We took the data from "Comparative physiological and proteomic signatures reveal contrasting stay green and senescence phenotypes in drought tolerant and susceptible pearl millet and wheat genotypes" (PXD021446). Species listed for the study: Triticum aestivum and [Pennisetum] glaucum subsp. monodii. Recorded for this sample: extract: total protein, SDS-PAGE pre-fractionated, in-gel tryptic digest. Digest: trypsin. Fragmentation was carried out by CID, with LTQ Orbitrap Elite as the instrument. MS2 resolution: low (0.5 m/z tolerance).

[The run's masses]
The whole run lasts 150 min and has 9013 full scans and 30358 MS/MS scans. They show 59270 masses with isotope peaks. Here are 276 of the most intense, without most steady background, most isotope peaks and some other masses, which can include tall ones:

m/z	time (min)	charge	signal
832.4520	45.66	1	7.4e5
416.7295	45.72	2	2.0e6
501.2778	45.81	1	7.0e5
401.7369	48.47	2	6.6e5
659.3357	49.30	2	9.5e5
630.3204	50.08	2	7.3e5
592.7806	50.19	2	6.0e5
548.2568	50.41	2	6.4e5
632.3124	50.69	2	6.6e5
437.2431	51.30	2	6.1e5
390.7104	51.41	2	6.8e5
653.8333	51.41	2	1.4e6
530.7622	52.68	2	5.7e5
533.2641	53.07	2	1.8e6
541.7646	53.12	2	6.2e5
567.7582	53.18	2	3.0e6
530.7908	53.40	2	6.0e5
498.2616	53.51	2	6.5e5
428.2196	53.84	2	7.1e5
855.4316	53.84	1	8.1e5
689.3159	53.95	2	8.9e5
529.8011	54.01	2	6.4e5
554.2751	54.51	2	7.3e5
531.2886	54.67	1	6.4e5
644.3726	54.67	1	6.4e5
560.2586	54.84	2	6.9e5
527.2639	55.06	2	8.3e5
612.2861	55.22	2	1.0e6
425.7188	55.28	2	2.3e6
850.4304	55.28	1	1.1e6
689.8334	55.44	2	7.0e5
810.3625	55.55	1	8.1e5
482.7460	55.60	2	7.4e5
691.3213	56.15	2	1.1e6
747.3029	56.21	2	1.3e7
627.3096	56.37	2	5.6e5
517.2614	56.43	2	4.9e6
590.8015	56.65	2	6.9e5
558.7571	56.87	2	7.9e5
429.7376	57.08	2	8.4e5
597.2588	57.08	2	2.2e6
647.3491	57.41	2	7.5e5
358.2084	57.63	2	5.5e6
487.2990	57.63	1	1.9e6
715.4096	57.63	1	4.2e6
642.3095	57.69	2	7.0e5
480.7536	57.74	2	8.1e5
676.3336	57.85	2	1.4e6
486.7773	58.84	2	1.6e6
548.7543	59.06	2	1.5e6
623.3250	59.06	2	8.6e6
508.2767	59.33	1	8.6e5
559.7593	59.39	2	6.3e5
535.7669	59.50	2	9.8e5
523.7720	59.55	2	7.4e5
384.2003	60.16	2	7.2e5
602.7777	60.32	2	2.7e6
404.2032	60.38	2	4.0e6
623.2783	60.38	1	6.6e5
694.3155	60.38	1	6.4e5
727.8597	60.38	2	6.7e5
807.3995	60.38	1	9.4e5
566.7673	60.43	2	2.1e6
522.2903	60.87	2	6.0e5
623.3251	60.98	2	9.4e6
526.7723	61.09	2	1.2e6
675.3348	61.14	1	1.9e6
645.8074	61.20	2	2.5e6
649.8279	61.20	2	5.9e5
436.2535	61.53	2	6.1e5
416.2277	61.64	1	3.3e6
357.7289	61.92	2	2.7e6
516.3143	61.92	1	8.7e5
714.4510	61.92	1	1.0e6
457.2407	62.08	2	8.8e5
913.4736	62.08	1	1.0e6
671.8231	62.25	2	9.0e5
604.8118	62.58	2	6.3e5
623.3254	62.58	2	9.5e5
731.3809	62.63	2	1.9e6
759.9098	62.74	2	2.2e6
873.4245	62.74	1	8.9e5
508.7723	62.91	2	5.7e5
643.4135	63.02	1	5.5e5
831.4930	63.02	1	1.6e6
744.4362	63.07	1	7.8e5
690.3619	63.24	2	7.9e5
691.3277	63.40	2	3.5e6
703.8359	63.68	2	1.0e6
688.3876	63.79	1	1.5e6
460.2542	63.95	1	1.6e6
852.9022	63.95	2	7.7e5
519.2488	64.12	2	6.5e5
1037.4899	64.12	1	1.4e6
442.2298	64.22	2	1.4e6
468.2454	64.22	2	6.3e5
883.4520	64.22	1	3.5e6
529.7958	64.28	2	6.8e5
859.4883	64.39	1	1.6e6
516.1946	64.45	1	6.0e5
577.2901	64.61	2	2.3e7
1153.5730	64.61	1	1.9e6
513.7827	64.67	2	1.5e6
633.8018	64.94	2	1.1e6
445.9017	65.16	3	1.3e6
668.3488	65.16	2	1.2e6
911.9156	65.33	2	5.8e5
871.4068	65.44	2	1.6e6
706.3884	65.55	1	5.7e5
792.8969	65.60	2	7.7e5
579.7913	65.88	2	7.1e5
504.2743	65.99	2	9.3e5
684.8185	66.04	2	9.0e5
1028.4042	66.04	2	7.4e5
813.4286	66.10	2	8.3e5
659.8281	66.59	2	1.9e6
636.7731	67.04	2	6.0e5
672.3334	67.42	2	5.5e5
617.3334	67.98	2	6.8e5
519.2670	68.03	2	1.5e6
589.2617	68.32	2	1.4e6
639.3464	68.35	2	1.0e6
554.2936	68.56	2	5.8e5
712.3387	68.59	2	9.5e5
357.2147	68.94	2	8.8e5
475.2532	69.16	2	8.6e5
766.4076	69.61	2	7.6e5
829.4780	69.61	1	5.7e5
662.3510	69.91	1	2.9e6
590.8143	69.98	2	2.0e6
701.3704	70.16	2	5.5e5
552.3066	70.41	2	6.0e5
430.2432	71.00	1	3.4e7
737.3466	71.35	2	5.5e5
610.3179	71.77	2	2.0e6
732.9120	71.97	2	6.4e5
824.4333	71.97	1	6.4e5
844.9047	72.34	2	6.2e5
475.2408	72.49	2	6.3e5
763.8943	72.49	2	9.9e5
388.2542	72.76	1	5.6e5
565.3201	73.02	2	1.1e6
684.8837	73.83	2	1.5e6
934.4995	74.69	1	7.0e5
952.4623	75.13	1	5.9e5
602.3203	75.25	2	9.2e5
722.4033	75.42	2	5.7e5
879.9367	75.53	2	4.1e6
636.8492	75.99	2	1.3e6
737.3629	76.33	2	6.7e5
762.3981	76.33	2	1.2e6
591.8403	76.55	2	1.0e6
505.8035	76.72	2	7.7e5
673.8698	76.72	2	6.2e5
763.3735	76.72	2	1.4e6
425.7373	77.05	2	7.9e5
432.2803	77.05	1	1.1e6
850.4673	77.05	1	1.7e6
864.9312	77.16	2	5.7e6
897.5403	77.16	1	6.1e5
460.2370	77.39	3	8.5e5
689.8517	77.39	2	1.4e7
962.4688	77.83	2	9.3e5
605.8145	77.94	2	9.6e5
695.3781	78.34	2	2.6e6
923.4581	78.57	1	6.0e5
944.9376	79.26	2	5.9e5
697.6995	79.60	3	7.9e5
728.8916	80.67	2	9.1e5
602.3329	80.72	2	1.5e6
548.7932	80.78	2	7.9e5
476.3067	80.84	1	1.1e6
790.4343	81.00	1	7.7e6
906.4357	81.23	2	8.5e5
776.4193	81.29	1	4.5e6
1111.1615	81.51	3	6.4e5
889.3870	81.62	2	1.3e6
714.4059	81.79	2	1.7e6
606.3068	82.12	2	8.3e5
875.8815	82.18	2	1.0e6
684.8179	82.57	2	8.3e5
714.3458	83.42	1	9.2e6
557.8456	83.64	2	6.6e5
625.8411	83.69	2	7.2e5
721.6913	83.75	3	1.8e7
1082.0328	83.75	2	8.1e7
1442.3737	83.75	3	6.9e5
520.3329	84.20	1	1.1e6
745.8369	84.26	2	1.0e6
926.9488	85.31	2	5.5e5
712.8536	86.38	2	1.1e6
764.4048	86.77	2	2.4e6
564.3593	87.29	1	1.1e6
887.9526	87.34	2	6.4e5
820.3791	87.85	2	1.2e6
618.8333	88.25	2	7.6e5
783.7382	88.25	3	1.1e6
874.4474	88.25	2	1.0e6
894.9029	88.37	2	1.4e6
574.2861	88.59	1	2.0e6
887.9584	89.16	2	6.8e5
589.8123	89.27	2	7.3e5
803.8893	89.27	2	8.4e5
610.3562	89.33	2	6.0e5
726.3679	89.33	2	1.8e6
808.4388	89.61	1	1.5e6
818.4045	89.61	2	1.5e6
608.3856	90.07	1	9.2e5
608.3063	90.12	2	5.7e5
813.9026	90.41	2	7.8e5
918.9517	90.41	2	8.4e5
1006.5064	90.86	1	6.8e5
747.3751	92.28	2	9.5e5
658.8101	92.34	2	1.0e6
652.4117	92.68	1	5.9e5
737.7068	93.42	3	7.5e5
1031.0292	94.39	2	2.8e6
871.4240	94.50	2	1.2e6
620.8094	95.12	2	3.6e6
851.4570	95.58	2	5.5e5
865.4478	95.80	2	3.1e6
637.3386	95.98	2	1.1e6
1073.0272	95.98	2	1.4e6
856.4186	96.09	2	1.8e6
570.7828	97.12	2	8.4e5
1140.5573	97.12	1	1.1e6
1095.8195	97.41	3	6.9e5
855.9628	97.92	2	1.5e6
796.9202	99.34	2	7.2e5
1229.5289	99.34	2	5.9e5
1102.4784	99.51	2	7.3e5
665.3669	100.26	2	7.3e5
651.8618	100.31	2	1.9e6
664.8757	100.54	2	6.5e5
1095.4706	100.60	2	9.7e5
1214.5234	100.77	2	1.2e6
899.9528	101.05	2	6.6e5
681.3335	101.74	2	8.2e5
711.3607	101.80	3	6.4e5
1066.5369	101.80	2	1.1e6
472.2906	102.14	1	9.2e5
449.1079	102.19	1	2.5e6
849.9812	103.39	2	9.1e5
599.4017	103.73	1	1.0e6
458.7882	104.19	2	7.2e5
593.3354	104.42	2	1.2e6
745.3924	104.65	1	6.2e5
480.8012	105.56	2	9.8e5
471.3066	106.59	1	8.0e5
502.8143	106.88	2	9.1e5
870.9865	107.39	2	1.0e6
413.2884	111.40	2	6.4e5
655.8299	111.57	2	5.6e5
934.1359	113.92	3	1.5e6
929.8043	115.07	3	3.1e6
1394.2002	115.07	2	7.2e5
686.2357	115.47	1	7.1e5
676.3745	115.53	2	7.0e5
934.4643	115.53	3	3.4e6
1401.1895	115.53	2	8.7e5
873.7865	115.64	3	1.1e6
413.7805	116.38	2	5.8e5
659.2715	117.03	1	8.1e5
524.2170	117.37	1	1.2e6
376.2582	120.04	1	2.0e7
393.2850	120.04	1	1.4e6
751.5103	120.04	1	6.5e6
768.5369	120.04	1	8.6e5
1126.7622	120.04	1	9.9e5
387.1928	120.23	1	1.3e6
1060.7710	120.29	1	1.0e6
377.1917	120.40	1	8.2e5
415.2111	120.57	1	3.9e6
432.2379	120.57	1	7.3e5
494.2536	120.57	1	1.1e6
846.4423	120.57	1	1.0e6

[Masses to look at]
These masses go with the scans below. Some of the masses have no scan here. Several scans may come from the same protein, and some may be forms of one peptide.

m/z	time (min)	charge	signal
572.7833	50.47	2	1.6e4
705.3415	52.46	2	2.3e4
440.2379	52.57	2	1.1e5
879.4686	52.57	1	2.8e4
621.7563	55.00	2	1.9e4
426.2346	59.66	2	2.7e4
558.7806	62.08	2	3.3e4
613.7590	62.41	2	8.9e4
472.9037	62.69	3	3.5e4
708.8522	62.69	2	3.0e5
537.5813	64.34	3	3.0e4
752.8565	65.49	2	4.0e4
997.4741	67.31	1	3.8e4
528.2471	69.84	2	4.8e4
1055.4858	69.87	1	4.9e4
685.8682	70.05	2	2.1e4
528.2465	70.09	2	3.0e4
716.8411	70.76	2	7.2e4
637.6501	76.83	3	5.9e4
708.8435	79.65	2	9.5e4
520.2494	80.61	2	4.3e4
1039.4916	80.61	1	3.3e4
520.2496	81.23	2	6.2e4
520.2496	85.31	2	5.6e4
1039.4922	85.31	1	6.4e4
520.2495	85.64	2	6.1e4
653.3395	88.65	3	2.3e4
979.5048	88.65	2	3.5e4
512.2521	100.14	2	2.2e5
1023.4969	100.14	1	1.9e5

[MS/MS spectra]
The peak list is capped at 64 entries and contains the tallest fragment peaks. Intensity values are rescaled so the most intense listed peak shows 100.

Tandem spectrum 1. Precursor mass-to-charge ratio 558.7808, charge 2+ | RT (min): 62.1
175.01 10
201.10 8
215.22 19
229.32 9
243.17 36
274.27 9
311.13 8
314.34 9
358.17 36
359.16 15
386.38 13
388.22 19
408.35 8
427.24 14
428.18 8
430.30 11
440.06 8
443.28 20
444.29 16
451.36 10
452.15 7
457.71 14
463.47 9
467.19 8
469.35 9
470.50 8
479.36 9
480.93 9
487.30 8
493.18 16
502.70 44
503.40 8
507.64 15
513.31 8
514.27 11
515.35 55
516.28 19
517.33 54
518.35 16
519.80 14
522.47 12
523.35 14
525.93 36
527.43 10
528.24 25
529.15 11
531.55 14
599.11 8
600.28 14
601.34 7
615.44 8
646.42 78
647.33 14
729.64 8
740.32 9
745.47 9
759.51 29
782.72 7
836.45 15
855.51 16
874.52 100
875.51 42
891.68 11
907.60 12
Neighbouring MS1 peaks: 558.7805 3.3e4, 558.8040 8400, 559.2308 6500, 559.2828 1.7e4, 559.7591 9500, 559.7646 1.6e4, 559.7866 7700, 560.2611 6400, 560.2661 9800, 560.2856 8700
Best match: LEDLEENVR
How sure: 0.99
Source protein: CSC1-like protein HYP1 (CFC21_076220, A0A9R1HSL4, Triticum aestivum)
Identified fragments:
m/z 215.22: a2
m/z 243.17: b2
m/z 274.27: y2
m/z 358.17: b3
m/z 388.22: y3
m/z 443.28: a4
m/z 502.70: y8 2+
m/z 517.33: y4
m/z 518.35: y4 isotope
m/z 600.28: b5
m/z 646.42: y5
m/z 647.33: y5 isotope
m/z 759.51: y6
m/z 874.52: y7
m/z 875.51: y7 isotope

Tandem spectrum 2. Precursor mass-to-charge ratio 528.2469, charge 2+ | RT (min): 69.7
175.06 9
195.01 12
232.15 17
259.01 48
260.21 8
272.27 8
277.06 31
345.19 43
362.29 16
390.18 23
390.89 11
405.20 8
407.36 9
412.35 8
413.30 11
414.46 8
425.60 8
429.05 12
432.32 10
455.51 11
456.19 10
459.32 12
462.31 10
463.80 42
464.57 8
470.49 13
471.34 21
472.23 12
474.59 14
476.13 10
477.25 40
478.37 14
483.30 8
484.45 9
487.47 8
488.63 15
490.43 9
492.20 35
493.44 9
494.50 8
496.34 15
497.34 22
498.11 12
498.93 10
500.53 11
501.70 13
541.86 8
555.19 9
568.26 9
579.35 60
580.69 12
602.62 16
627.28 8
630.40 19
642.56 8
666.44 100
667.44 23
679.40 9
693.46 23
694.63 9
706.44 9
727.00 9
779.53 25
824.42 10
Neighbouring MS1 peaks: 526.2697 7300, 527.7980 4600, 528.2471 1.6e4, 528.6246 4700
Best match: (+42.01)-SM(+15.99)ISSM(+15.99)LGR
How sure: 0.99
Source protein: SHSP domain-containing protein (CFC21_007255, A0A9R1G444, Triticum aestivum)
Identified fragments:
m/z 175.06: y1
m/z 232.15: y2
m/z 259.01: b2-H2O
m/z 277.06: b2
m/z 345.19: y3
m/z 390.18: b3
m/z 463.80: y8 2+
m/z 477.25: b4
m/z 478.37: b4 isotope
m/z 492.20: y4
m/z 579.35: y5
m/z 666.44: y6
m/z 667.44: y6 isotope
m/z 779.53: y7
m/z 824.42: b7

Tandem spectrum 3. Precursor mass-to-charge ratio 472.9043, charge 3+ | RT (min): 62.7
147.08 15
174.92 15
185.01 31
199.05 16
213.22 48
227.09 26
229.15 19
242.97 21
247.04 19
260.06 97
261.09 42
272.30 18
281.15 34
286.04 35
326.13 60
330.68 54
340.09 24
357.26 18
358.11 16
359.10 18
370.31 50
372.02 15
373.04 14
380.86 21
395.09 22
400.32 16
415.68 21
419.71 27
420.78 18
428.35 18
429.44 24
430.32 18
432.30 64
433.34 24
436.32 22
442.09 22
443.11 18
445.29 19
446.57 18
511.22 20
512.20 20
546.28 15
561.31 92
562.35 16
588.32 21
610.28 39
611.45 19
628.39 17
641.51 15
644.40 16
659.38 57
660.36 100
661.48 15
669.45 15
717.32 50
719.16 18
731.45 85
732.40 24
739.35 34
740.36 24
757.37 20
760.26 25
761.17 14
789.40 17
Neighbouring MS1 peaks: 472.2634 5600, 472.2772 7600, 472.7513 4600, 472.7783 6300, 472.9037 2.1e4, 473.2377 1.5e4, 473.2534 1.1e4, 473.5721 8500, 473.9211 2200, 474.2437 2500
Best match: EEVK(+43.01)VEVEQER
How sure: 0.90
Source protein: SHSP domain-containing protein (CFC21_007255, A0A9R1G444, Triticum aestivum)
Identified fragments:
m/z 281.15: y4 2+
m/z 330.68: y5 2+
m/z 340.09: b3-H2O
m/z 432.30: y3
m/z 433.34: y3 isotope
m/z 511.22: b4-H2O
m/z 561.31: y4
m/z 562.35: y4 isotope
m/z 628.39: b5
m/z 644.40: y10 2+
m/z 660.36: y5
m/z 661.48: y5 isotope
m/z 757.37: b6
m/z 789.40: y6

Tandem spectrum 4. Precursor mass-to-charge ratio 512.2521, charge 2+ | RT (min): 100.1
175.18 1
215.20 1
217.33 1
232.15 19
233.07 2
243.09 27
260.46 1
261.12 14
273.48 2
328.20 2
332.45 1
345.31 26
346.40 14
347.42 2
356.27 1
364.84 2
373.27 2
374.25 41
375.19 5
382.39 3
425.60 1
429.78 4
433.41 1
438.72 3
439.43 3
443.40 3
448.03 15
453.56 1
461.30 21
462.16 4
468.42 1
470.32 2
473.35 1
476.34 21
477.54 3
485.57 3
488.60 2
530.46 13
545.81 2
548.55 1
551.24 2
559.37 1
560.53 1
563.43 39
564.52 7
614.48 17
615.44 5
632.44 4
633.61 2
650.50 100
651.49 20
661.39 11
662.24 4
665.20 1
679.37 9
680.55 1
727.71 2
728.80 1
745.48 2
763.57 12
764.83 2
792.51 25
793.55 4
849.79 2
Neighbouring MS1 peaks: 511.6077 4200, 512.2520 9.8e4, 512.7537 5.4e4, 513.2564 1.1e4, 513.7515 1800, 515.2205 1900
Compared with scan 2, this peptide measures about 31.99 Da lighter. Shared peaks include scan 2's y2 and y3. Shifted by that mass, divided by the ion's charge: scan 2's b7 to 792.51, y8 2+ to 448.03.
Best match: (+42.01)-SMISSMLGR
How sure: 0.99
Source protein: SHSP domain-containing protein (CFC21_007255, A0A9R1G444, Triticum aestivum)
Identified fragments:
m/z 232.15: y2
m/z 243.09: b2-H2O
m/z 261.12: b2
m/z 345.31: y3
m/z 374.25: b3
m/z 375.19: b3 isotope
m/z 382.39: y7 2+
m/z 443.40: b4-H2O
m/z 448.03: y8 2+
m/z 461.30: b4
m/z 462.16: b4 isotope
m/z 476.34: y4
m/z 477.54: y4 isotope
m/z 563.43: y5
m/z 564.52: y5 isotope
m/z 632.44: y6-H2O
m/z 633.61: y6-H2O isotope
m/z 650.50: y6
m/z 651.49: y6 isotope
m/z 661.39: b6-H2O
m/z 662.24: b6-H2O isotope
m/z 679.37: b6
m/z 680.55: b6 isotope
m/z 763.57: y7
m/z 792.51: b7
m/z 793.55: b7 isotope

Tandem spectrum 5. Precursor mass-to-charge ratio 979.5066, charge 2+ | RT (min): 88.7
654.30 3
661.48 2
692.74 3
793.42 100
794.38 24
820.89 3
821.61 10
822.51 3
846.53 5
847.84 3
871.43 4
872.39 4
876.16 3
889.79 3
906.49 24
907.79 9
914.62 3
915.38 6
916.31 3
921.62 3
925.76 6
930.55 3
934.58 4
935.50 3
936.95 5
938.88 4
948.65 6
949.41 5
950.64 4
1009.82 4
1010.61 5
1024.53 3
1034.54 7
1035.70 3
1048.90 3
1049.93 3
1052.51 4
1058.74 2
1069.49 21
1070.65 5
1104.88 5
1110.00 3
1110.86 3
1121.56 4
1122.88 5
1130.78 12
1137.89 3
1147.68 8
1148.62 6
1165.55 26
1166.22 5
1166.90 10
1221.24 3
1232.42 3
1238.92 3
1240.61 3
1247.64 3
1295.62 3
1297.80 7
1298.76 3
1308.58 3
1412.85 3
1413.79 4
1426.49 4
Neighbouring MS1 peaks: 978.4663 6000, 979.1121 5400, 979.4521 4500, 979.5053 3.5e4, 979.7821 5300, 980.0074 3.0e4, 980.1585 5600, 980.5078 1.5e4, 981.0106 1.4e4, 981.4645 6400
Best match: VVVTFDGK(+43.01)YLPYTEQR
How sure: 0.40
Source protein: Cyanate lyase C-terminal domain-containing protein (LOC123045158, A0A3B5XY56, Triticum aestivum), if the peptide is right
Identified fragments:
m/z 661.48: b6
m/z 793.42: y6
m/z 794.38: y6 isotope
m/z 872.39: b8-NH3
m/z 906.49: y7
m/z 1034.54: b9-H2O
m/z 1035.70: b9-H2O isotope
m/z 1069.49: y8
m/z 1070.65: y8 isotope
m/z 1147.68: b10-H2O
m/z 1165.55: b10
m/z 1240.61: y9
m/z 1297.80: y10
m/z 1298.76: y10 isotope

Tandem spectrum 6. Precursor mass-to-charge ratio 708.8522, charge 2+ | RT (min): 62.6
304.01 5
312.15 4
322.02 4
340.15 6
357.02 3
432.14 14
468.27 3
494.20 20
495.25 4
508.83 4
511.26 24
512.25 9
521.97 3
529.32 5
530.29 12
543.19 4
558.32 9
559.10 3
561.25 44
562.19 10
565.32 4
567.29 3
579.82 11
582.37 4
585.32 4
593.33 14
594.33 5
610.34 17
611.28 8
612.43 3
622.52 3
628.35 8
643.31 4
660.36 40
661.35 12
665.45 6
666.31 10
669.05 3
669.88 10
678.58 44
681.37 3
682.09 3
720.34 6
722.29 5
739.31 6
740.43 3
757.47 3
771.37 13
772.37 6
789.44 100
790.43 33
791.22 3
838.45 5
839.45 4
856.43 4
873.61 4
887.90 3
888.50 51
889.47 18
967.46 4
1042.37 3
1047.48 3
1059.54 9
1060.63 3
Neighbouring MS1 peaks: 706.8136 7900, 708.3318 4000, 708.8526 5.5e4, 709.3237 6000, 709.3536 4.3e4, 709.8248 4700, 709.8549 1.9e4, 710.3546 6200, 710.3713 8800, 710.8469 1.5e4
The same neutral mass as scan 3, in a different charge state and at about the same time. Recurring here: that scan's b5, b6, y3, y4, y5 and y6.
Best match: EEVK(+43.01)VEVEQER
How sure: 0.90
Source protein: SHSP domain-containing protein (CFC21_007255, A0A9R1G444, Triticum aestivum)
Identified fragments:
m/z 340.15: b3-H2O
m/z 432.14: y3
m/z 511.26: b4-H2O
m/z 529.32: b4
m/z 530.29: y8 2+
m/z 543.19: y4-H2O
m/z 561.25: y4
m/z 562.19: y4 isotope
m/z 579.82: y9 2+
m/z 610.34: b5-H2O
m/z 628.35: b5
m/z 643.31: y5-NH3
m/z 660.36: y5
m/z 661.35: y5 isotope
m/z 739.31: b6-H2O
m/z 757.47: b6
m/z 771.37: y6-H2O
m/z 789.44: y6
m/z 790.43: y6 isotope
m/z 838.45: b7-H2O
m/z 856.43: b7
m/z 888.50: y7
m/z 889.47: y7 isotope
m/z 967.46: b8-H2O
m/z 1059.54: y8
m/z 1060.63: y8 isotope

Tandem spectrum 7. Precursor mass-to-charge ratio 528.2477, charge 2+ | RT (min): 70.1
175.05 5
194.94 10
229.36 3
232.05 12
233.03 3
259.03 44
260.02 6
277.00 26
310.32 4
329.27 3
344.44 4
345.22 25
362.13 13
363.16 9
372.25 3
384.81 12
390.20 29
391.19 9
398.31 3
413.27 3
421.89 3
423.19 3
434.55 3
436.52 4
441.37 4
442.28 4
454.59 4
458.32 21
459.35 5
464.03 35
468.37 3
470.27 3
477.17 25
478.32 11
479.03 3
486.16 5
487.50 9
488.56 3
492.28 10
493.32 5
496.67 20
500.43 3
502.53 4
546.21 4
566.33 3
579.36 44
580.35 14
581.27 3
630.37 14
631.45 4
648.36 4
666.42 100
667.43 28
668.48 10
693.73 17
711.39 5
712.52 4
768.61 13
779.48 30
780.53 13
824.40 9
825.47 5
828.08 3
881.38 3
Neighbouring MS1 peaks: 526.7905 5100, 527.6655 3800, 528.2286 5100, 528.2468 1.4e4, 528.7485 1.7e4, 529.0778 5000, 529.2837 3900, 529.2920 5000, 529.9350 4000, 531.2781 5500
Same precursor as scan 2 and at about the same time. Recurring here: that scan's y1, y2, y3, y4, y5, y6, y7 and y8 2+.
Best match: (+42.01)-SM(+15.99)ISSM(+15.99)LGR
How sure: 0.99
Source protein: SHSP domain-containing protein (CFC21_007255, A0A9R1G444, Triticum aestivum)
Identified fragments:
m/z 175.05: y1
m/z 232.05: y2
m/z 259.03: b2-H2O
m/z 277.00: b2
m/z 345.22: y3
m/z 362.13: a3
m/z 372.25: b3-H2O
m/z 390.20: b3
m/z 391.19: b3 isotope
m/z 464.03: y8 2+
m/z 477.17: b4
m/z 492.28: y4
m/z 546.21: b5-H2O
m/z 579.36: y5
m/z 580.35: y5 isotope
m/z 648.36: y6-H2O
m/z 666.42: y6
m/z 667.43: y6 isotope
m/z 711.39: b6
m/z 779.48: y7
m/z 780.53: y7 isotope
m/z 824.40: b7
m/z 825.47: b7 isotope
m/z 881.38: b8

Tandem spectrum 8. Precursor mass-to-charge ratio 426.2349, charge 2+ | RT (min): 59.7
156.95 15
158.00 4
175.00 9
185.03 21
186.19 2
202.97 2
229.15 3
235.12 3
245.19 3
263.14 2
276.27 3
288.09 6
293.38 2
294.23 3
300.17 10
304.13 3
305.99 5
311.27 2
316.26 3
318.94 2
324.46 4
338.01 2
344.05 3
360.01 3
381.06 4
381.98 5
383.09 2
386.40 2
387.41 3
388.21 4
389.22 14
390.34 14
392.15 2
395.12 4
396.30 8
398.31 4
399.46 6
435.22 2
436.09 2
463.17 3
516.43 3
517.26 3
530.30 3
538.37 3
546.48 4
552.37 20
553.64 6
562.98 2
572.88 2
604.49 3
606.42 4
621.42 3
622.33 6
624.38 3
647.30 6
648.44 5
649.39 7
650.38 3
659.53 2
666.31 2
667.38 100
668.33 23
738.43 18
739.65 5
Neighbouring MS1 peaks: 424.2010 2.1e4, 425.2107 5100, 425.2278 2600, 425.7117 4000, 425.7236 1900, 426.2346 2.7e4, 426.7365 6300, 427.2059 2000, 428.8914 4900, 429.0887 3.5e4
Best match: LADYTIR
How sure: 0.95
Source protein: Selenoprotein O (LOC123156134, A0A3B6SJQ1, Triticum aestivum)
Identified fragments:
m/z 156.95: a2 or y1-H2O
m/z 175.00: y1
m/z 185.03: b2
m/z 288.09: y2
m/z 300.17: b3
m/z 389.22: y3
m/z 463.17: b4
m/z 552.37: y4
m/z 667.38: y5
m/z 668.33: y5 isotope
m/z 738.43: y6

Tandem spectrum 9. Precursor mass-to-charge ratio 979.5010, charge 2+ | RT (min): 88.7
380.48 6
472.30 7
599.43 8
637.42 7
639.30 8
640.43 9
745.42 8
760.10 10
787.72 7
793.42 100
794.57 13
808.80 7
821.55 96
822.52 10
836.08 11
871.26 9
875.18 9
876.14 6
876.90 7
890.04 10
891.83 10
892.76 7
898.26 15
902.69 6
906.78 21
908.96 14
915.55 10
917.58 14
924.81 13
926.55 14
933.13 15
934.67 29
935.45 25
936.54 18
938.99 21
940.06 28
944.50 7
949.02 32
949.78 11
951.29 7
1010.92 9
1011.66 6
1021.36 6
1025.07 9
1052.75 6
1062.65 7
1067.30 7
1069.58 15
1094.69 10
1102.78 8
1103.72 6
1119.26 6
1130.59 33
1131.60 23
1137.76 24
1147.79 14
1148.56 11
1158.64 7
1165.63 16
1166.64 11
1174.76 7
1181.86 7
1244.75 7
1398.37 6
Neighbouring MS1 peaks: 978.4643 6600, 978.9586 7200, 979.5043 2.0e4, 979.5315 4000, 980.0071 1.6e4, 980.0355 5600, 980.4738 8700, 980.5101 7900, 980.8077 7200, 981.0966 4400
Best match: unidentified

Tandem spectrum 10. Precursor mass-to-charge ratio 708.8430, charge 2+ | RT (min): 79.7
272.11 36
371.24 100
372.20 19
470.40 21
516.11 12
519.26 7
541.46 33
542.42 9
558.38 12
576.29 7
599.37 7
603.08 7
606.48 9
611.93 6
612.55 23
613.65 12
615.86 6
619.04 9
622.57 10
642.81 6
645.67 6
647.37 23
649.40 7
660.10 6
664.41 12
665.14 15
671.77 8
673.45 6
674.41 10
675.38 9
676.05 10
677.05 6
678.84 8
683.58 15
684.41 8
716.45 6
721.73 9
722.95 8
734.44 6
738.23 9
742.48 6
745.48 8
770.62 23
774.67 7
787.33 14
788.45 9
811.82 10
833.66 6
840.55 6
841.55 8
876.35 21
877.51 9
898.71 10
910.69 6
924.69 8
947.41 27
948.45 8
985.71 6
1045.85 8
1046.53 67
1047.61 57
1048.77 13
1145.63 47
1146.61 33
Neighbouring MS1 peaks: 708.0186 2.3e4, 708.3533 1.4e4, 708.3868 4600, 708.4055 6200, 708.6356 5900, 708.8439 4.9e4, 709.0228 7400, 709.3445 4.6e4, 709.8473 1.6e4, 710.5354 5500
Best match: (+42.01)-MEESGASAAAVVPR
How sure: 0.99
Source protein: Cyanate lyase C-terminal domain-containing protein (LOC123045158, A0A3B5XY56, Triticum aestivum)
Identified fragments:
m/z 272.11: y2
m/z 371.24: y3
m/z 372.20: y3 isotope
m/z 470.40: y4
m/z 519.26: b4
m/z 541.46: y5
m/z 542.42: y5 isotope
m/z 558.38: b5-H2O
m/z 576.29: b5
m/z 612.55: y6
m/z 613.65: y6 isotope
m/z 622.57: y13 2+
m/z 647.37: b6
m/z 683.58: y7
m/z 684.41: y7 isotope
m/z 716.45: b7-H2O
m/z 734.44: b7
m/z 770.62: y8
m/z 787.33: b8-H2O
m/z 788.45: b8-H2O isotope
m/z 841.55: y9
m/z 876.35: b9
m/z 877.51: b9 isotope
m/z 898.71: y10
m/z 947.41: b10
m/z 948.45: b10 isotope
m/z 985.71: y11
m/z 1046.53: b11
m/z 1047.61: b11 isotope
m/z 1145.63: b12
m/z 1146.61: b12 isotope

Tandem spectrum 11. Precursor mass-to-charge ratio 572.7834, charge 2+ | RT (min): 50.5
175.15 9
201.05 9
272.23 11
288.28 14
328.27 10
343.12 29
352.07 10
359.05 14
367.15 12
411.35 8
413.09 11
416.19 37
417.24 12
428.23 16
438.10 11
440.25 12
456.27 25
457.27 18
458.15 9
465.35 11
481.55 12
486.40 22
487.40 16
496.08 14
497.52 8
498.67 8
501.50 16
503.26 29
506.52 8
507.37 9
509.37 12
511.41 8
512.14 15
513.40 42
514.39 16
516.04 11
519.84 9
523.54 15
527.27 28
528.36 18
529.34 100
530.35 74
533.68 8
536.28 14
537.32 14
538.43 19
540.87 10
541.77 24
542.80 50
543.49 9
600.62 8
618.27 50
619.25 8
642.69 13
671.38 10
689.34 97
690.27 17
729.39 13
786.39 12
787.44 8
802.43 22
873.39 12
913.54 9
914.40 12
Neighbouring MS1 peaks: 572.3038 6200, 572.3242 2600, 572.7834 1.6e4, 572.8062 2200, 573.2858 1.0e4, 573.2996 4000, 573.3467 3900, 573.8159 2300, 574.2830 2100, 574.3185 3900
Best match: AAEALADSGPSR
How sure: 0.99
Source protein: Glycosyltransferase (CFC21_008347, A0A9R1DGD1, Triticum aestivum)
Identified fragments:
m/z 175.15: y1
m/z 272.23: b3
m/z 343.12: b4
m/z 359.05: y3
m/z 416.19: y4
m/z 417.24: y4 isotope
m/z 428.23: a5
m/z 456.27: b5
m/z 503.26: y5
m/z 509.37: b6-H2O
m/z 527.27: b6
m/z 537.32: y11 2+
m/z 618.27: y6
m/z 619.25: y6 isotope
m/z 689.34: y7
m/z 690.27: y7 isotope
m/z 729.39: b8
m/z 786.39: b9
m/z 802.43: y8
m/z 873.39: y9

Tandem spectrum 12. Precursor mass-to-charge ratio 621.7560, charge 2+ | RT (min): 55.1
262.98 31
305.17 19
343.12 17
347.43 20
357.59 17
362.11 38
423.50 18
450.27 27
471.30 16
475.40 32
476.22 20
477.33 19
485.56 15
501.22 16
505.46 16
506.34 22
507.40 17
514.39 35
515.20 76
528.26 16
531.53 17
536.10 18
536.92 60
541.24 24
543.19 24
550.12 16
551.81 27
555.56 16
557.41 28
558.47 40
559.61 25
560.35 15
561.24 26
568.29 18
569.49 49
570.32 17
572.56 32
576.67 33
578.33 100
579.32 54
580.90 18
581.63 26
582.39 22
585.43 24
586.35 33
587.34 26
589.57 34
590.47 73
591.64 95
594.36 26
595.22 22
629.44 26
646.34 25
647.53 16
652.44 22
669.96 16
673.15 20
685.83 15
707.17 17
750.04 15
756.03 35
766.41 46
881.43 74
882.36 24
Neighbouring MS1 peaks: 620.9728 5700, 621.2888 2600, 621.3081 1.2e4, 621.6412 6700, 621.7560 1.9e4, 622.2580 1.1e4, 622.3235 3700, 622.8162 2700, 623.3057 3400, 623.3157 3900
Best match: M(+15.99)DVDNDSFQR
How sure: 0.99
Source protein: CBS domain-containing protein (CFC21_081280, A0A9R1I3W3, Triticum aestivum)
Identified fragments:
m/z 262.98: b2
m/z 362.11: b3
m/z 450.27: y3
m/z 652.44: y5
m/z 766.41: y6
m/z 881.43: y7
m/z 882.36: y7 isotope

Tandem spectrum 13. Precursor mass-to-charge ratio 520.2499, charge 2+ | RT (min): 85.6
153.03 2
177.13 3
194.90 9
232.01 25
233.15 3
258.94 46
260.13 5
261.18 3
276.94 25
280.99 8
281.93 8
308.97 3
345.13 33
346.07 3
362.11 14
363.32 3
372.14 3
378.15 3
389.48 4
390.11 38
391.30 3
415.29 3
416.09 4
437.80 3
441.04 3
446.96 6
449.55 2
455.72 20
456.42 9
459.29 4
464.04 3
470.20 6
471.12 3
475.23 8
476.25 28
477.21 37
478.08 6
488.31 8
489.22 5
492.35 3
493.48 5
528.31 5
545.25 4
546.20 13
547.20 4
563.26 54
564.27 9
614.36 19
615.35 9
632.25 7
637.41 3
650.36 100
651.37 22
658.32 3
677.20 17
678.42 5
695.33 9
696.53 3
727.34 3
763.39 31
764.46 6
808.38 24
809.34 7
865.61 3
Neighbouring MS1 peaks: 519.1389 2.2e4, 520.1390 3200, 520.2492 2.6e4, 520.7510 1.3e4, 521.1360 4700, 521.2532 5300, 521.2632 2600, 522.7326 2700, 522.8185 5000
Relative to scan 2, the neutral mass is about 15.99 Da lighter. Shared peaks include scan 2's b2, b3, b4, y2 and y3. Moved by the same mass: scan 2's b7 to 808.38, y4 to 476.25, y5 to 563.26, y6 to 650.36, y7 to 763.39.
Best match: (+42.01)-SM(+15.99)ISSMLGR
How sure: 0.99
Source protein: SHSP domain-containing protein (CFC21_007255, A0A9R1G444, Triticum aestivum)
Identified fragments:
m/z 232.01: y2
m/z 276.94: b2
m/z 345.13: y3
m/z 362.11: a3
m/z 372.14: b3-H2O
m/z 390.11: b3
m/z 391.30: b3 isotope
m/z 455.72: y8 2+
m/z 476.25: y4
m/z 477.21: b4
m/z 478.08: b4 isotope
m/z 545.25: y5-H2O
m/z 546.20: b5-H2O
m/z 547.20: b5-H2O isotope
m/z 563.26: y5
m/z 632.25: y6-H2O
m/z 650.36: y6
m/z 651.37: y6 isotope
m/z 677.20: b6-H2O
m/z 695.33: b6
m/z 696.53: b6 isotope
m/z 763.39: y7
m/z 764.46: y7 isotope
m/z 808.38: b7
m/z 809.34: b7 isotope

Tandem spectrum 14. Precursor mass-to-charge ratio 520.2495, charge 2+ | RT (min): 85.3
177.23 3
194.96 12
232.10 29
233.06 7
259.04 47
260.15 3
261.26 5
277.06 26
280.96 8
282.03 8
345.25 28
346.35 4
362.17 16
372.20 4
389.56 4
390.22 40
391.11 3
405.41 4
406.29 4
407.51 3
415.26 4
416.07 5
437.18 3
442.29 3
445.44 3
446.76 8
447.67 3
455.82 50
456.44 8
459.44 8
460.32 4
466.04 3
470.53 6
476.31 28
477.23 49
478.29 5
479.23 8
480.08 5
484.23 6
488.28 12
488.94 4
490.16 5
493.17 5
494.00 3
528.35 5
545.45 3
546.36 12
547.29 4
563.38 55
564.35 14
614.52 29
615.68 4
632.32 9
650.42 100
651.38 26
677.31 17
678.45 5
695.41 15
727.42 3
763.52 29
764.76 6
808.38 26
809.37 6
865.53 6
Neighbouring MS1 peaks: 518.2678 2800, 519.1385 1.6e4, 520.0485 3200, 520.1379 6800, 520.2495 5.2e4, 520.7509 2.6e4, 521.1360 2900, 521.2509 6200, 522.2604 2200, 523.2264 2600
Same precursor as scan 13 and at about the same time. Recurring here: that scan's b7, y2, y3, y4, y5, y6, y7 and y8 2+.
Best match: (+42.01)-SM(+15.99)ISSMLGR
How sure: 0.99
Source protein: SHSP domain-containing protein (CFC21_007255, A0A9R1G444, Triticum aestivum)
Identified fragments:
m/z 232.10: y2
m/z 259.04: b2-H2O
m/z 277.06: b2
m/z 345.25: y3
m/z 362.17: a3
m/z 372.20: b3-H2O
m/z 390.22: b3
m/z 391.11: b3 isotope
m/z 446.76: y8-H2O 2+
m/z 455.82: y8 2+
m/z 476.31: y4
m/z 477.23: b4
m/z 478.29: b4 isotope
m/z 546.36: y5-NH3 or b5-H2O
m/z 563.38: y5
m/z 632.32: y6-H2O
m/z 650.42: y6
m/z 651.38: y6 isotope
m/z 677.31: b6-H2O
m/z 678.45: b6-H2O isotope
m/z 695.41: b6
m/z 763.52: y7
m/z 808.38: b7
m/z 809.37: b7 isotope
m/z 865.53: b8

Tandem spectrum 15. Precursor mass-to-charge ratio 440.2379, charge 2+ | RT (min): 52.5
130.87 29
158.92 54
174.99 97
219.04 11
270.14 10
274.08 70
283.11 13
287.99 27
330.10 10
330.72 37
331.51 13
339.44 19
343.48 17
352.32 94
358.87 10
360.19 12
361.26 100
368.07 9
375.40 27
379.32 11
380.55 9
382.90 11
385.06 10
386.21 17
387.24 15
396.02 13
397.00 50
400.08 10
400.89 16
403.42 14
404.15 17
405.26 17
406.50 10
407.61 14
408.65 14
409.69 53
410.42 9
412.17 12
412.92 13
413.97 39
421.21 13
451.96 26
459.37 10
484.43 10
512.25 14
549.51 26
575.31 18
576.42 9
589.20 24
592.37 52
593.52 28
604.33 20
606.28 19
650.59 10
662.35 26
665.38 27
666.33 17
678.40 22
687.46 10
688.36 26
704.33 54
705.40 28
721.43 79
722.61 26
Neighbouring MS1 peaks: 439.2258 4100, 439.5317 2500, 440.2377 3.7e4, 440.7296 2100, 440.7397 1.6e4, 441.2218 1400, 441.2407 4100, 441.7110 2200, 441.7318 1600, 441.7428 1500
Best match: SAEK(+43.01)FVR
How sure: 0.90
Source protein: SHSP domain-containing protein (CFC21_007255, A0A9R1G444, Triticum aestivum)
Identified fragments:
m/z 130.87: a2
m/z 158.92: b2
m/z 174.99: y1
m/z 270.14: b3-H2O
m/z 274.08: y2
m/z 287.99: b3
m/z 361.26: y5 2+
m/z 397.00: y6 2+
m/z 404.15: y3-NH3
m/z 421.21: y3
m/z 589.20: b5-NH3
m/z 592.37: y4
m/z 606.28: b5
m/z 721.43: y5
m/z 722.61: y5 isotope

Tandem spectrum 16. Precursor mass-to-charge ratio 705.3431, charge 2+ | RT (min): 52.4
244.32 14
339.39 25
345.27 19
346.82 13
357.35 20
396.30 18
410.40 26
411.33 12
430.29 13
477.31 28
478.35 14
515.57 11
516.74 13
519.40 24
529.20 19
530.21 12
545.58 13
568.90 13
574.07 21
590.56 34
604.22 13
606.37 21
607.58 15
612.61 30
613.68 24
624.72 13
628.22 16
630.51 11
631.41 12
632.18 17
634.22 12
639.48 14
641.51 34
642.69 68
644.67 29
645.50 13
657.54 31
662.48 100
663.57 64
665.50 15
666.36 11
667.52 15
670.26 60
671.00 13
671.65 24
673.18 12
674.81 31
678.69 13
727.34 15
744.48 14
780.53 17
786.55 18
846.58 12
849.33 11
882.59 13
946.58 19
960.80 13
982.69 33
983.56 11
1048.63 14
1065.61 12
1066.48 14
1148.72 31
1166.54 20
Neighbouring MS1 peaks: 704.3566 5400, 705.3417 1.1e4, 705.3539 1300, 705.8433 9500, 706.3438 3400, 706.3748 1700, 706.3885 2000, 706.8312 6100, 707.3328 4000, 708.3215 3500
Best match: (+42.01)-AAATATTSSSSSTPK
How sure: 0.99
Source protein: Outer envelope pore protein 37, chloroplastic (A0A3B6NQW3, Triticum aestivum)
Identified fragments:
m/z 244.32: y2
m/z 345.27: y3
m/z 357.35: b4
m/z 410.40: b5-H2O
m/z 519.40: y5
m/z 529.20: b6
m/z 606.37: y6
m/z 630.51: b7
m/z 780.53: y8
m/z 982.69: y10
m/z 983.56: y10 isotope
m/z 1065.61: b12
m/z 1166.54: b13

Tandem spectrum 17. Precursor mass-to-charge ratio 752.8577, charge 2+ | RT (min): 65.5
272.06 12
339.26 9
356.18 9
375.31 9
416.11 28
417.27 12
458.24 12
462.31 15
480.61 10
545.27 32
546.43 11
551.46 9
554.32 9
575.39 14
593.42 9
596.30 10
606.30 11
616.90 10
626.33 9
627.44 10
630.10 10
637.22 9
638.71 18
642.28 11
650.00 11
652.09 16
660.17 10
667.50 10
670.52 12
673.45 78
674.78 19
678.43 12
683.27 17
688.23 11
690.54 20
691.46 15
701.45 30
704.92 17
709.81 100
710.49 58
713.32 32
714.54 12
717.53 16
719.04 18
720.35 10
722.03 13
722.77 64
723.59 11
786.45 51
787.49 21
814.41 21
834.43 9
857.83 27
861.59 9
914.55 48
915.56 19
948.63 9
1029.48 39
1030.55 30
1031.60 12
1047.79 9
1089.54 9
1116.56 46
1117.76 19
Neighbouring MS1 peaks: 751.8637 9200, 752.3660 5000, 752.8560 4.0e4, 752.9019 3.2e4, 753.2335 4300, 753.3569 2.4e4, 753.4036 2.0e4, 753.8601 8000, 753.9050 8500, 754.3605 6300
Best match: MGSLSDGALQEGSPR
How sure: 0.99
Source protein: CBS domain-containing protein (CFC21_081280, A0A9R1I3W3, Triticum aestivum)
Identified fragments:
m/z 272.06: y2
m/z 416.11: y4
m/z 458.24: b5-H2O
m/z 545.27: y5
m/z 546.43: y5 isotope
m/z 673.45: y6
m/z 786.45: y7
m/z 787.49: y7 isotope
m/z 814.41: b9-H2O
m/z 914.55: y9
m/z 915.56: y9 isotope
m/z 1029.48: y10
m/z 1030.55: y10 isotope
m/z 1089.54: b11
m/z 1116.56: y11
m/z 1117.76: y11 isotope

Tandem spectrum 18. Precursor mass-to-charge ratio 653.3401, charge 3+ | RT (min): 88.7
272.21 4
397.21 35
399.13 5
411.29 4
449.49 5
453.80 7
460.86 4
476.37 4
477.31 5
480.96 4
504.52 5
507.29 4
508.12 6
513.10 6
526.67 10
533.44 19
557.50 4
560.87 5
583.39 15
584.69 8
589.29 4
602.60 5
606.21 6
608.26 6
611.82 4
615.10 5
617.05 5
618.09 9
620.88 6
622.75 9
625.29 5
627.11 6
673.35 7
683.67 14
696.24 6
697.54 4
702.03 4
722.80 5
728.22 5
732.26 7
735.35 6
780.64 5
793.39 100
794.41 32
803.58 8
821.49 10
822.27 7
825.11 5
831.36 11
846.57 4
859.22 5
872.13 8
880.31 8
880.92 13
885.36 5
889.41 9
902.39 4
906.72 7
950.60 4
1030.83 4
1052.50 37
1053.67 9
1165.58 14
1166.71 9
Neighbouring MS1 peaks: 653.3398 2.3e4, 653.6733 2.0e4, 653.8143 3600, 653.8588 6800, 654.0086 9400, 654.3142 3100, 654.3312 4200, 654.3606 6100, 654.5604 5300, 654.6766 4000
Best match: VVVTFDGK(+43.01)YLPYTEQR
How sure: 0.90
Source protein: Cyanate lyase C-terminal domain-containing protein (LOC123045158, A0A3B5XY56, Triticum aestivum)
Identified fragments:
m/z 397.21: y6 2+
m/z 533.44: y4
m/z 583.39: b10 2+
m/z 620.88: y9 2+
m/z 622.75: b11-H2O 2+
m/z 696.24: y5
m/z 793.39: y6
m/z 794.41: y6 isotope
m/z 831.36: y13 2+
m/z 880.92: y14 2+
m/z 889.41: b8 or y7-NH3
m/z 1052.50: b9
m/z 1053.67: b9 isotope
m/z 1165.58: b10
m/z 1166.71: b10 isotope

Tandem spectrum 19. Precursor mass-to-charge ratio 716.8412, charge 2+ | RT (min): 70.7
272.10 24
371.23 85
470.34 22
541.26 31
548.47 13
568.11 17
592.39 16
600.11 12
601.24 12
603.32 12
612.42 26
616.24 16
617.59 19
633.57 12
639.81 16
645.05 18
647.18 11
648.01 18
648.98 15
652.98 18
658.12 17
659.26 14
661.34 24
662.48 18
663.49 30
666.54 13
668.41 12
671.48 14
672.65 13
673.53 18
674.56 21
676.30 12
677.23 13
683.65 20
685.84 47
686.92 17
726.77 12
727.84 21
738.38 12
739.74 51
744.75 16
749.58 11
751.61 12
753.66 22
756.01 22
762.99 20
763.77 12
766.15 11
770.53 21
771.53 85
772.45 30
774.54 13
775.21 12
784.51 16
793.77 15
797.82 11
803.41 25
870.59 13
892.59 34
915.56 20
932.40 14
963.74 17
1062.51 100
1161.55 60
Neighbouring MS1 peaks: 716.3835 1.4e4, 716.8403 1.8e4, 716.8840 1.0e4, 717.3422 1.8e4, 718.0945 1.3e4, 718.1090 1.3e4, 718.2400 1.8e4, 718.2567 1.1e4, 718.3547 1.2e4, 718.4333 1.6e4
Compared with scan 10, the neutral mass is about 16.00 Da heavier. Recurring here: that scan's y2, y3, y4, y5, y6 and y8. Moved by the same mass: scan 10's b11 to 1062.51, b12 to 1161.55.
Best match: (+42.01)-M(+15.99)EESGASAAAVVPR
How sure: 0.99
Source protein: Cyanate lyase C-terminal domain-containing protein (LOC123045158, A0A3B5XY56, Triticum aestivum)
Identified fragments:
m/z 272.10: y2
m/z 371.23: y3
m/z 470.34: y4
m/z 541.26: y5
m/z 612.42: y6
m/z 770.53: y8
m/z 803.41: b8-H2O
m/z 1062.51: b11
m/z 1161.55: b12

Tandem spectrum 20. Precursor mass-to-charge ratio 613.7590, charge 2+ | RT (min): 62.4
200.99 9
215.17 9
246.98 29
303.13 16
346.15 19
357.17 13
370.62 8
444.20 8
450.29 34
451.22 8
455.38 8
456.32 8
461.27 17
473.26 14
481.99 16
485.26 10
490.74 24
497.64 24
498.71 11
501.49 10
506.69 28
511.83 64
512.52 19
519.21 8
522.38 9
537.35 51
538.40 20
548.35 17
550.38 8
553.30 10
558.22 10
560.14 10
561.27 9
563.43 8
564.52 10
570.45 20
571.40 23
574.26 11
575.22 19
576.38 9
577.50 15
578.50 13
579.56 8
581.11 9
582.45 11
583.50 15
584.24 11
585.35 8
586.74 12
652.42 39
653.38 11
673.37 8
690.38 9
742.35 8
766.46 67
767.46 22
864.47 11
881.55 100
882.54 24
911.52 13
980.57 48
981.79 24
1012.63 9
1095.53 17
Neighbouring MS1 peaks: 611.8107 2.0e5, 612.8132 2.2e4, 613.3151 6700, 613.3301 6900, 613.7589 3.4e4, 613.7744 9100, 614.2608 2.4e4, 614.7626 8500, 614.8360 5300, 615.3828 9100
Compared with scan 12, this peptide measures about 15.99 Da lighter. Shared peaks include that scan's y3, y5, y6 and y7. Shifted by that mass: scan 12's b2 to 246.98, b3 to 346.15.
Best match: MDVDNDSFQR
How sure: 0.99
Source protein: CBS domain-containing protein (CFC21_081280, A0A9R1I3W3, Triticum aestivum)
Identified fragments:
m/z 246.98: b2
m/z 303.13: y2
m/z 346.15: b3
m/z 444.20: b4-NH3
m/z 450.29: y3
m/z 451.22: y3 isotope
m/z 461.27: b4
m/z 490.74: y8 2+
m/z 519.21: y4-H2O
m/z 537.35: y4
m/z 538.40: y4 isotope
m/z 548.35: y9 2+
m/z 558.22: b5-NH3
m/z 575.22: b5
m/z 576.38: b5 isotope
m/z 652.42: y5
m/z 653.38: y5 isotope
m/z 673.37: b6-NH3
m/z 690.38: b6
m/z 766.46: y6
m/z 767.46: y6 isotope
m/z 881.55: y7
m/z 882.54: y7 isotope
m/z 980.57: y8
m/z 1095.53: y9

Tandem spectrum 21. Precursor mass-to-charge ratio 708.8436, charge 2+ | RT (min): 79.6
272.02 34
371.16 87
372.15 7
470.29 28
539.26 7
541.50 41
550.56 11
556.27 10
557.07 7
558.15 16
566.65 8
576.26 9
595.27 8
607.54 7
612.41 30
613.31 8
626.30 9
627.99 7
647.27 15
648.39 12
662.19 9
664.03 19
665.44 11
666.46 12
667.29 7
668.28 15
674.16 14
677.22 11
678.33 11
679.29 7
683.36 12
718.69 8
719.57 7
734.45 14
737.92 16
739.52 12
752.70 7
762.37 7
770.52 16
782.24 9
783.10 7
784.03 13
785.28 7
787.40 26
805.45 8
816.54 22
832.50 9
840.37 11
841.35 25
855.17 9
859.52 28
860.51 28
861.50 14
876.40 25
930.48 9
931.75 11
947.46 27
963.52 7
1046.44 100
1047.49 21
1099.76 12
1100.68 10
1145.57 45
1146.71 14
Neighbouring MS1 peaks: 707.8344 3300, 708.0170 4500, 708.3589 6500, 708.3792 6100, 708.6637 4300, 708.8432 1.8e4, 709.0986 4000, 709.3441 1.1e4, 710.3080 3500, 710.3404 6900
The same precursor as scan 10 and at about the same time. The peaks in common include scan 10's b12, y2, y3, y4, y5, y6, y7 and y8.
Best match: (+42.01)-MEESGASAAAVVPR
How sure: 0.99
Source protein: Cyanate lyase C-terminal domain-containing protein (LOC123045158, A0A3B5XY56, Triticum aestivum)
Identified fragments:
m/z 272.02: y2
m/z 371.16: y3
m/z 372.15: y3 isotope
m/z 470.29: y4
m/z 541.50: y5
m/z 558.15: b5-H2O or y12 2+
m/z 576.26: b5
m/z 612.41: y6
m/z 613.31: y6 isotope
m/z 647.27: b6
m/z 666.46: y7-NH3
m/z 683.36: y7
m/z 770.52: y8
m/z 787.40: b8-H2O
m/z 805.45: b8
m/z 876.40: b9
m/z 947.46: b10
m/z 1046.44: b11
m/z 1047.49: b11 isotope
m/z 1145.57: b12
m/z 1146.71: b12 isotope

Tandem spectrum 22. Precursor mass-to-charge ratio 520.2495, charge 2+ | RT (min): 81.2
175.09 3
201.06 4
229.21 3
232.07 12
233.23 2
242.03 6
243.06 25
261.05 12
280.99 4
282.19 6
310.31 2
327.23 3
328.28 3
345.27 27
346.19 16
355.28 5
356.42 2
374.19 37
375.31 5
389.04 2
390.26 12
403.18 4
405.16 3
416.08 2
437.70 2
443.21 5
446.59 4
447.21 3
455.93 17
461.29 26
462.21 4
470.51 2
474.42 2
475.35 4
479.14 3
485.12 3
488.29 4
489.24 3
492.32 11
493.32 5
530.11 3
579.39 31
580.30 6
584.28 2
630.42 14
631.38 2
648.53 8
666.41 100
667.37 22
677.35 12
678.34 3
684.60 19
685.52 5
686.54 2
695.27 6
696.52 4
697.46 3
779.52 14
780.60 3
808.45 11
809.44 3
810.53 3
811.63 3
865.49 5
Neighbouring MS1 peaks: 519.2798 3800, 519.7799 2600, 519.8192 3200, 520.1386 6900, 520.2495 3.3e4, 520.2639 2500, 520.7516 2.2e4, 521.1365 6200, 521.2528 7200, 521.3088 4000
The same precursor as scan 14, but 4 min earlier. A modification may sit on another residue here, which would move the fragments between the two sites. The peaks in common include scan 14's b6, b7, b8, y2, y3 and y8 2+.
Best match: (+42.01)-SMISSM(+15.99)LGR
How sure: 0.99
Source protein: SHSP domain-containing protein (CFC21_007255, A0A9R1G444, Triticum aestivum)
Identified fragments:
m/z 175.09: y1
m/z 232.07: y2
m/z 243.06: b2-H2O
m/z 261.05: b2
m/z 327.23: y3-H2O
m/z 345.27: y3
m/z 374.19: b3
m/z 375.31: b3 isotope
m/z 390.26: y7 2+
m/z 443.21: b4-H2O
m/z 455.93: y8 2+
m/z 461.29: b4
m/z 462.21: b4 isotope
m/z 475.35: y4-NH3
m/z 492.32: y4
m/z 493.32: y4 isotope
m/z 579.39: y5
m/z 580.30: y5 isotope
m/z 666.41: y6
m/z 667.37: y6 isotope
m/z 677.35: b6-H2O
m/z 678.34: b6-H2O isotope
m/z 695.27: b6
m/z 779.52: y7
m/z 780.60: y7 isotope
m/z 808.45: b7
m/z 809.44: b7 isotope
m/z 865.49: b8

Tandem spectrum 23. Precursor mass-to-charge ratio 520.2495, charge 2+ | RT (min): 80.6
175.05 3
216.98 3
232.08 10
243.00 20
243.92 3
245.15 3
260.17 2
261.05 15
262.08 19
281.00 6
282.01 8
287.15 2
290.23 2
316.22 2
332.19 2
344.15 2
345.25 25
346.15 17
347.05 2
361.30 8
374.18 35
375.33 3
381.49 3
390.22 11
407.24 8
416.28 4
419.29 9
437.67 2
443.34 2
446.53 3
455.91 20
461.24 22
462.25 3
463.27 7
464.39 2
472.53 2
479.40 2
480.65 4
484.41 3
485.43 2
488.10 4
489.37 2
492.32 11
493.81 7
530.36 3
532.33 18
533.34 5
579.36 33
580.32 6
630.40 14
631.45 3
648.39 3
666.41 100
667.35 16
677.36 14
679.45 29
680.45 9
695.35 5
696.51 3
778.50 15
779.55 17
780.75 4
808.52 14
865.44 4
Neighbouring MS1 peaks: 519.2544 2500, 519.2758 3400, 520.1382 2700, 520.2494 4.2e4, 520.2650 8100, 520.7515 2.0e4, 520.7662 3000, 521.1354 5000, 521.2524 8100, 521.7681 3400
Same precursor as scan 14, but 5 min earlier. A modification may sit on another residue here, which would move the fragments between the two sites. Recurring here: that scan's b6, b7, b8, y2, y3 and y8 2+.
Best match: (+42.01)-SMISSM(+15.99)LGR
How sure: 0.99
Source protein: SHSP domain-containing protein (CFC21_007255, A0A9R1G444, Triticum aestivum)
Identified fragments:
m/z 232.08: y2
m/z 243.00: b2-H2O
m/z 261.05: b2
m/z 290.23: y5 2+
m/z 345.25: y3
m/z 374.18: b3
m/z 375.33: b3 isotope
m/z 390.22: y7 2+
m/z 455.91: y8 2+
m/z 461.24: b4
m/z 462.25: b4 isotope
m/z 492.32: y4
m/z 530.36: b5-H2O
m/z 579.36: y5
m/z 580.32: y5 isotope
m/z 648.39: y6-H2O
m/z 666.41: y6
m/z 667.35: y6 isotope
m/z 677.36: b6-H2O
m/z 695.35: b6
m/z 696.51: b6 isotope
m/z 779.55: y7
m/z 808.52: b7
m/z 865.44: b8

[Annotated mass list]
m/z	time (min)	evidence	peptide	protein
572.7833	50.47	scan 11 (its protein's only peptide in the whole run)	AAEALADSGPSR	Glycosyltransferase (A0A9R1DGD1) (rests on one peptide)
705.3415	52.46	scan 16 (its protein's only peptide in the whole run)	(+42.01)-AAATATTSSSSSTPK	Outer envelope pore protein 37, chloroplastic (A0A3B6NQW3) (rests on one peptide)
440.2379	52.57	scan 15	SAEK(+43.01)FVR	SHSP domain-containing protein (A0A9R1G444)
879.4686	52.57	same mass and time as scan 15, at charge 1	SAEK(+43.01)FVR	SHSP domain-containing protein (A0A9R1G444)
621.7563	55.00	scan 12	M(+15.99)DVDNDSFQR	CBS domain-containing protein (A0A9R1I3W3)
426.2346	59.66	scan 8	LADYTIR	Selenoprotein O (A0A3B6SJQ1)
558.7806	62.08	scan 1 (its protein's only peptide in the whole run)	LEDLEENVR	CSC1-like protein HYP1 (A0A9R1HSL4) (rests on one peptide)
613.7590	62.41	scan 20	MDVDNDSFQR	CBS domain-containing protein (A0A9R1I3W3)
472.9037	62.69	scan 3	EEVK(+43.01)VEVEQER	SHSP domain-containing protein (A0A9R1G444)
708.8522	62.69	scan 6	EEVK(+43.01)VEVEQER	SHSP domain-containing protein (A0A9R1G444)
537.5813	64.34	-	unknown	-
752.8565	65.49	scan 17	MGSLSDGALQEGSPR	CBS domain-containing protein (A0A9R1I3W3)
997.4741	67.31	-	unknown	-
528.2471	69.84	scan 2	(+42.01)-SM(+15.99)ISSM(+15.99)LGR	SHSP domain-containing protein (A0A9R1G444)
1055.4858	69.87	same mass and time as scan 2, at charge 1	(+42.01)-SM(+15.99)ISSM(+15.99)LGR	SHSP domain-containing protein (A0A9R1G444)
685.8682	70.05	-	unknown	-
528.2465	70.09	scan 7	(+42.01)-SM(+15.99)ISSM(+15.99)LGR	SHSP domain-containing protein (A0A9R1G444)
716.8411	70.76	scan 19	(+42.01)-M(+15.99)EESGASAAAVVPR	Cyanate lyase C-terminal domain-containing protein (A0A3B5XY56)
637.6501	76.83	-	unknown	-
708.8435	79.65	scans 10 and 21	(+42.01)-MEESGASAAAVVPR	Cyanate lyase C-terminal domain-containing protein (A0A3B5XY56)
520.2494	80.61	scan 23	(+42.01)-SMISSM(+15.99)LGR	SHSP domain-containing protein (A0A9R1G444)
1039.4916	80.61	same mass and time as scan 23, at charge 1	(+42.01)-SMISSM(+15.99)LGR	SHSP domain-containing protein (A0A9R1G444)
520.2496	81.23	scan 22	(+42.01)-SMISSM(+15.99)LGR	SHSP domain-containing protein (A0A9R1G444)
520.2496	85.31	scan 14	(+42.01)-SM(+15.99)ISSMLGR	SHSP domain-containing protein (A0A9R1G444)
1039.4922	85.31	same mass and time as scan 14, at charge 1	(+42.01)-SM(+15.99)ISSMLGR	SHSP domain-containing protein (A0A9R1G444)
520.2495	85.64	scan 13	(+42.01)-SM(+15.99)ISSMLGR	SHSP domain-containing protein (A0A9R1G444)
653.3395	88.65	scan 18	VVVTFDGK(+43.01)YLPYTEQR	Cyanate lyase C-terminal domain-containing protein (A0A3B5XY56)
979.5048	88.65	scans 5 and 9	VVVTFDGK(+43.01)YLPYTEQR (only a guess)	Cyanate lyase C-terminal domain-containing protein (A0A3B5XY56), if the peptide is right
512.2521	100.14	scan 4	(+42.01)-SMISSMLGR	SHSP domain-containing protein (A0A9R1G444)
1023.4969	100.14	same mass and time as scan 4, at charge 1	(+42.01)-SMISSMLGR	SHSP domain-containing protein (A0A9R1G444)

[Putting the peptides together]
- Scans 2, 3, 4, 6, 7, 13, 14, 15, 22 and 23: 3 peptides of SHSP domain-containing protein (CFC21_007255, A0A9R1G444, Triticum aestivum). These scans cover residues 2-10, 100-110 and 135-141 of its 186 residues.
- Scans 10, 18, 19 and 21: 2 peptides of Cyanate lyase C-terminal domain-containing protein (LOC123045158, A0A3B5XY56, Triticum aestivum). These scans cover residues 1-14 and 132-147 of its 160 residues. Scan 5 may belong here too.
- Scans 12, 17 and 20: 2 peptides of CBS domain-containing protein (CFC21_081280, A0A9R1I3W3, Triticum aestivum). These scans cover residues 128-152 of its 497 residues.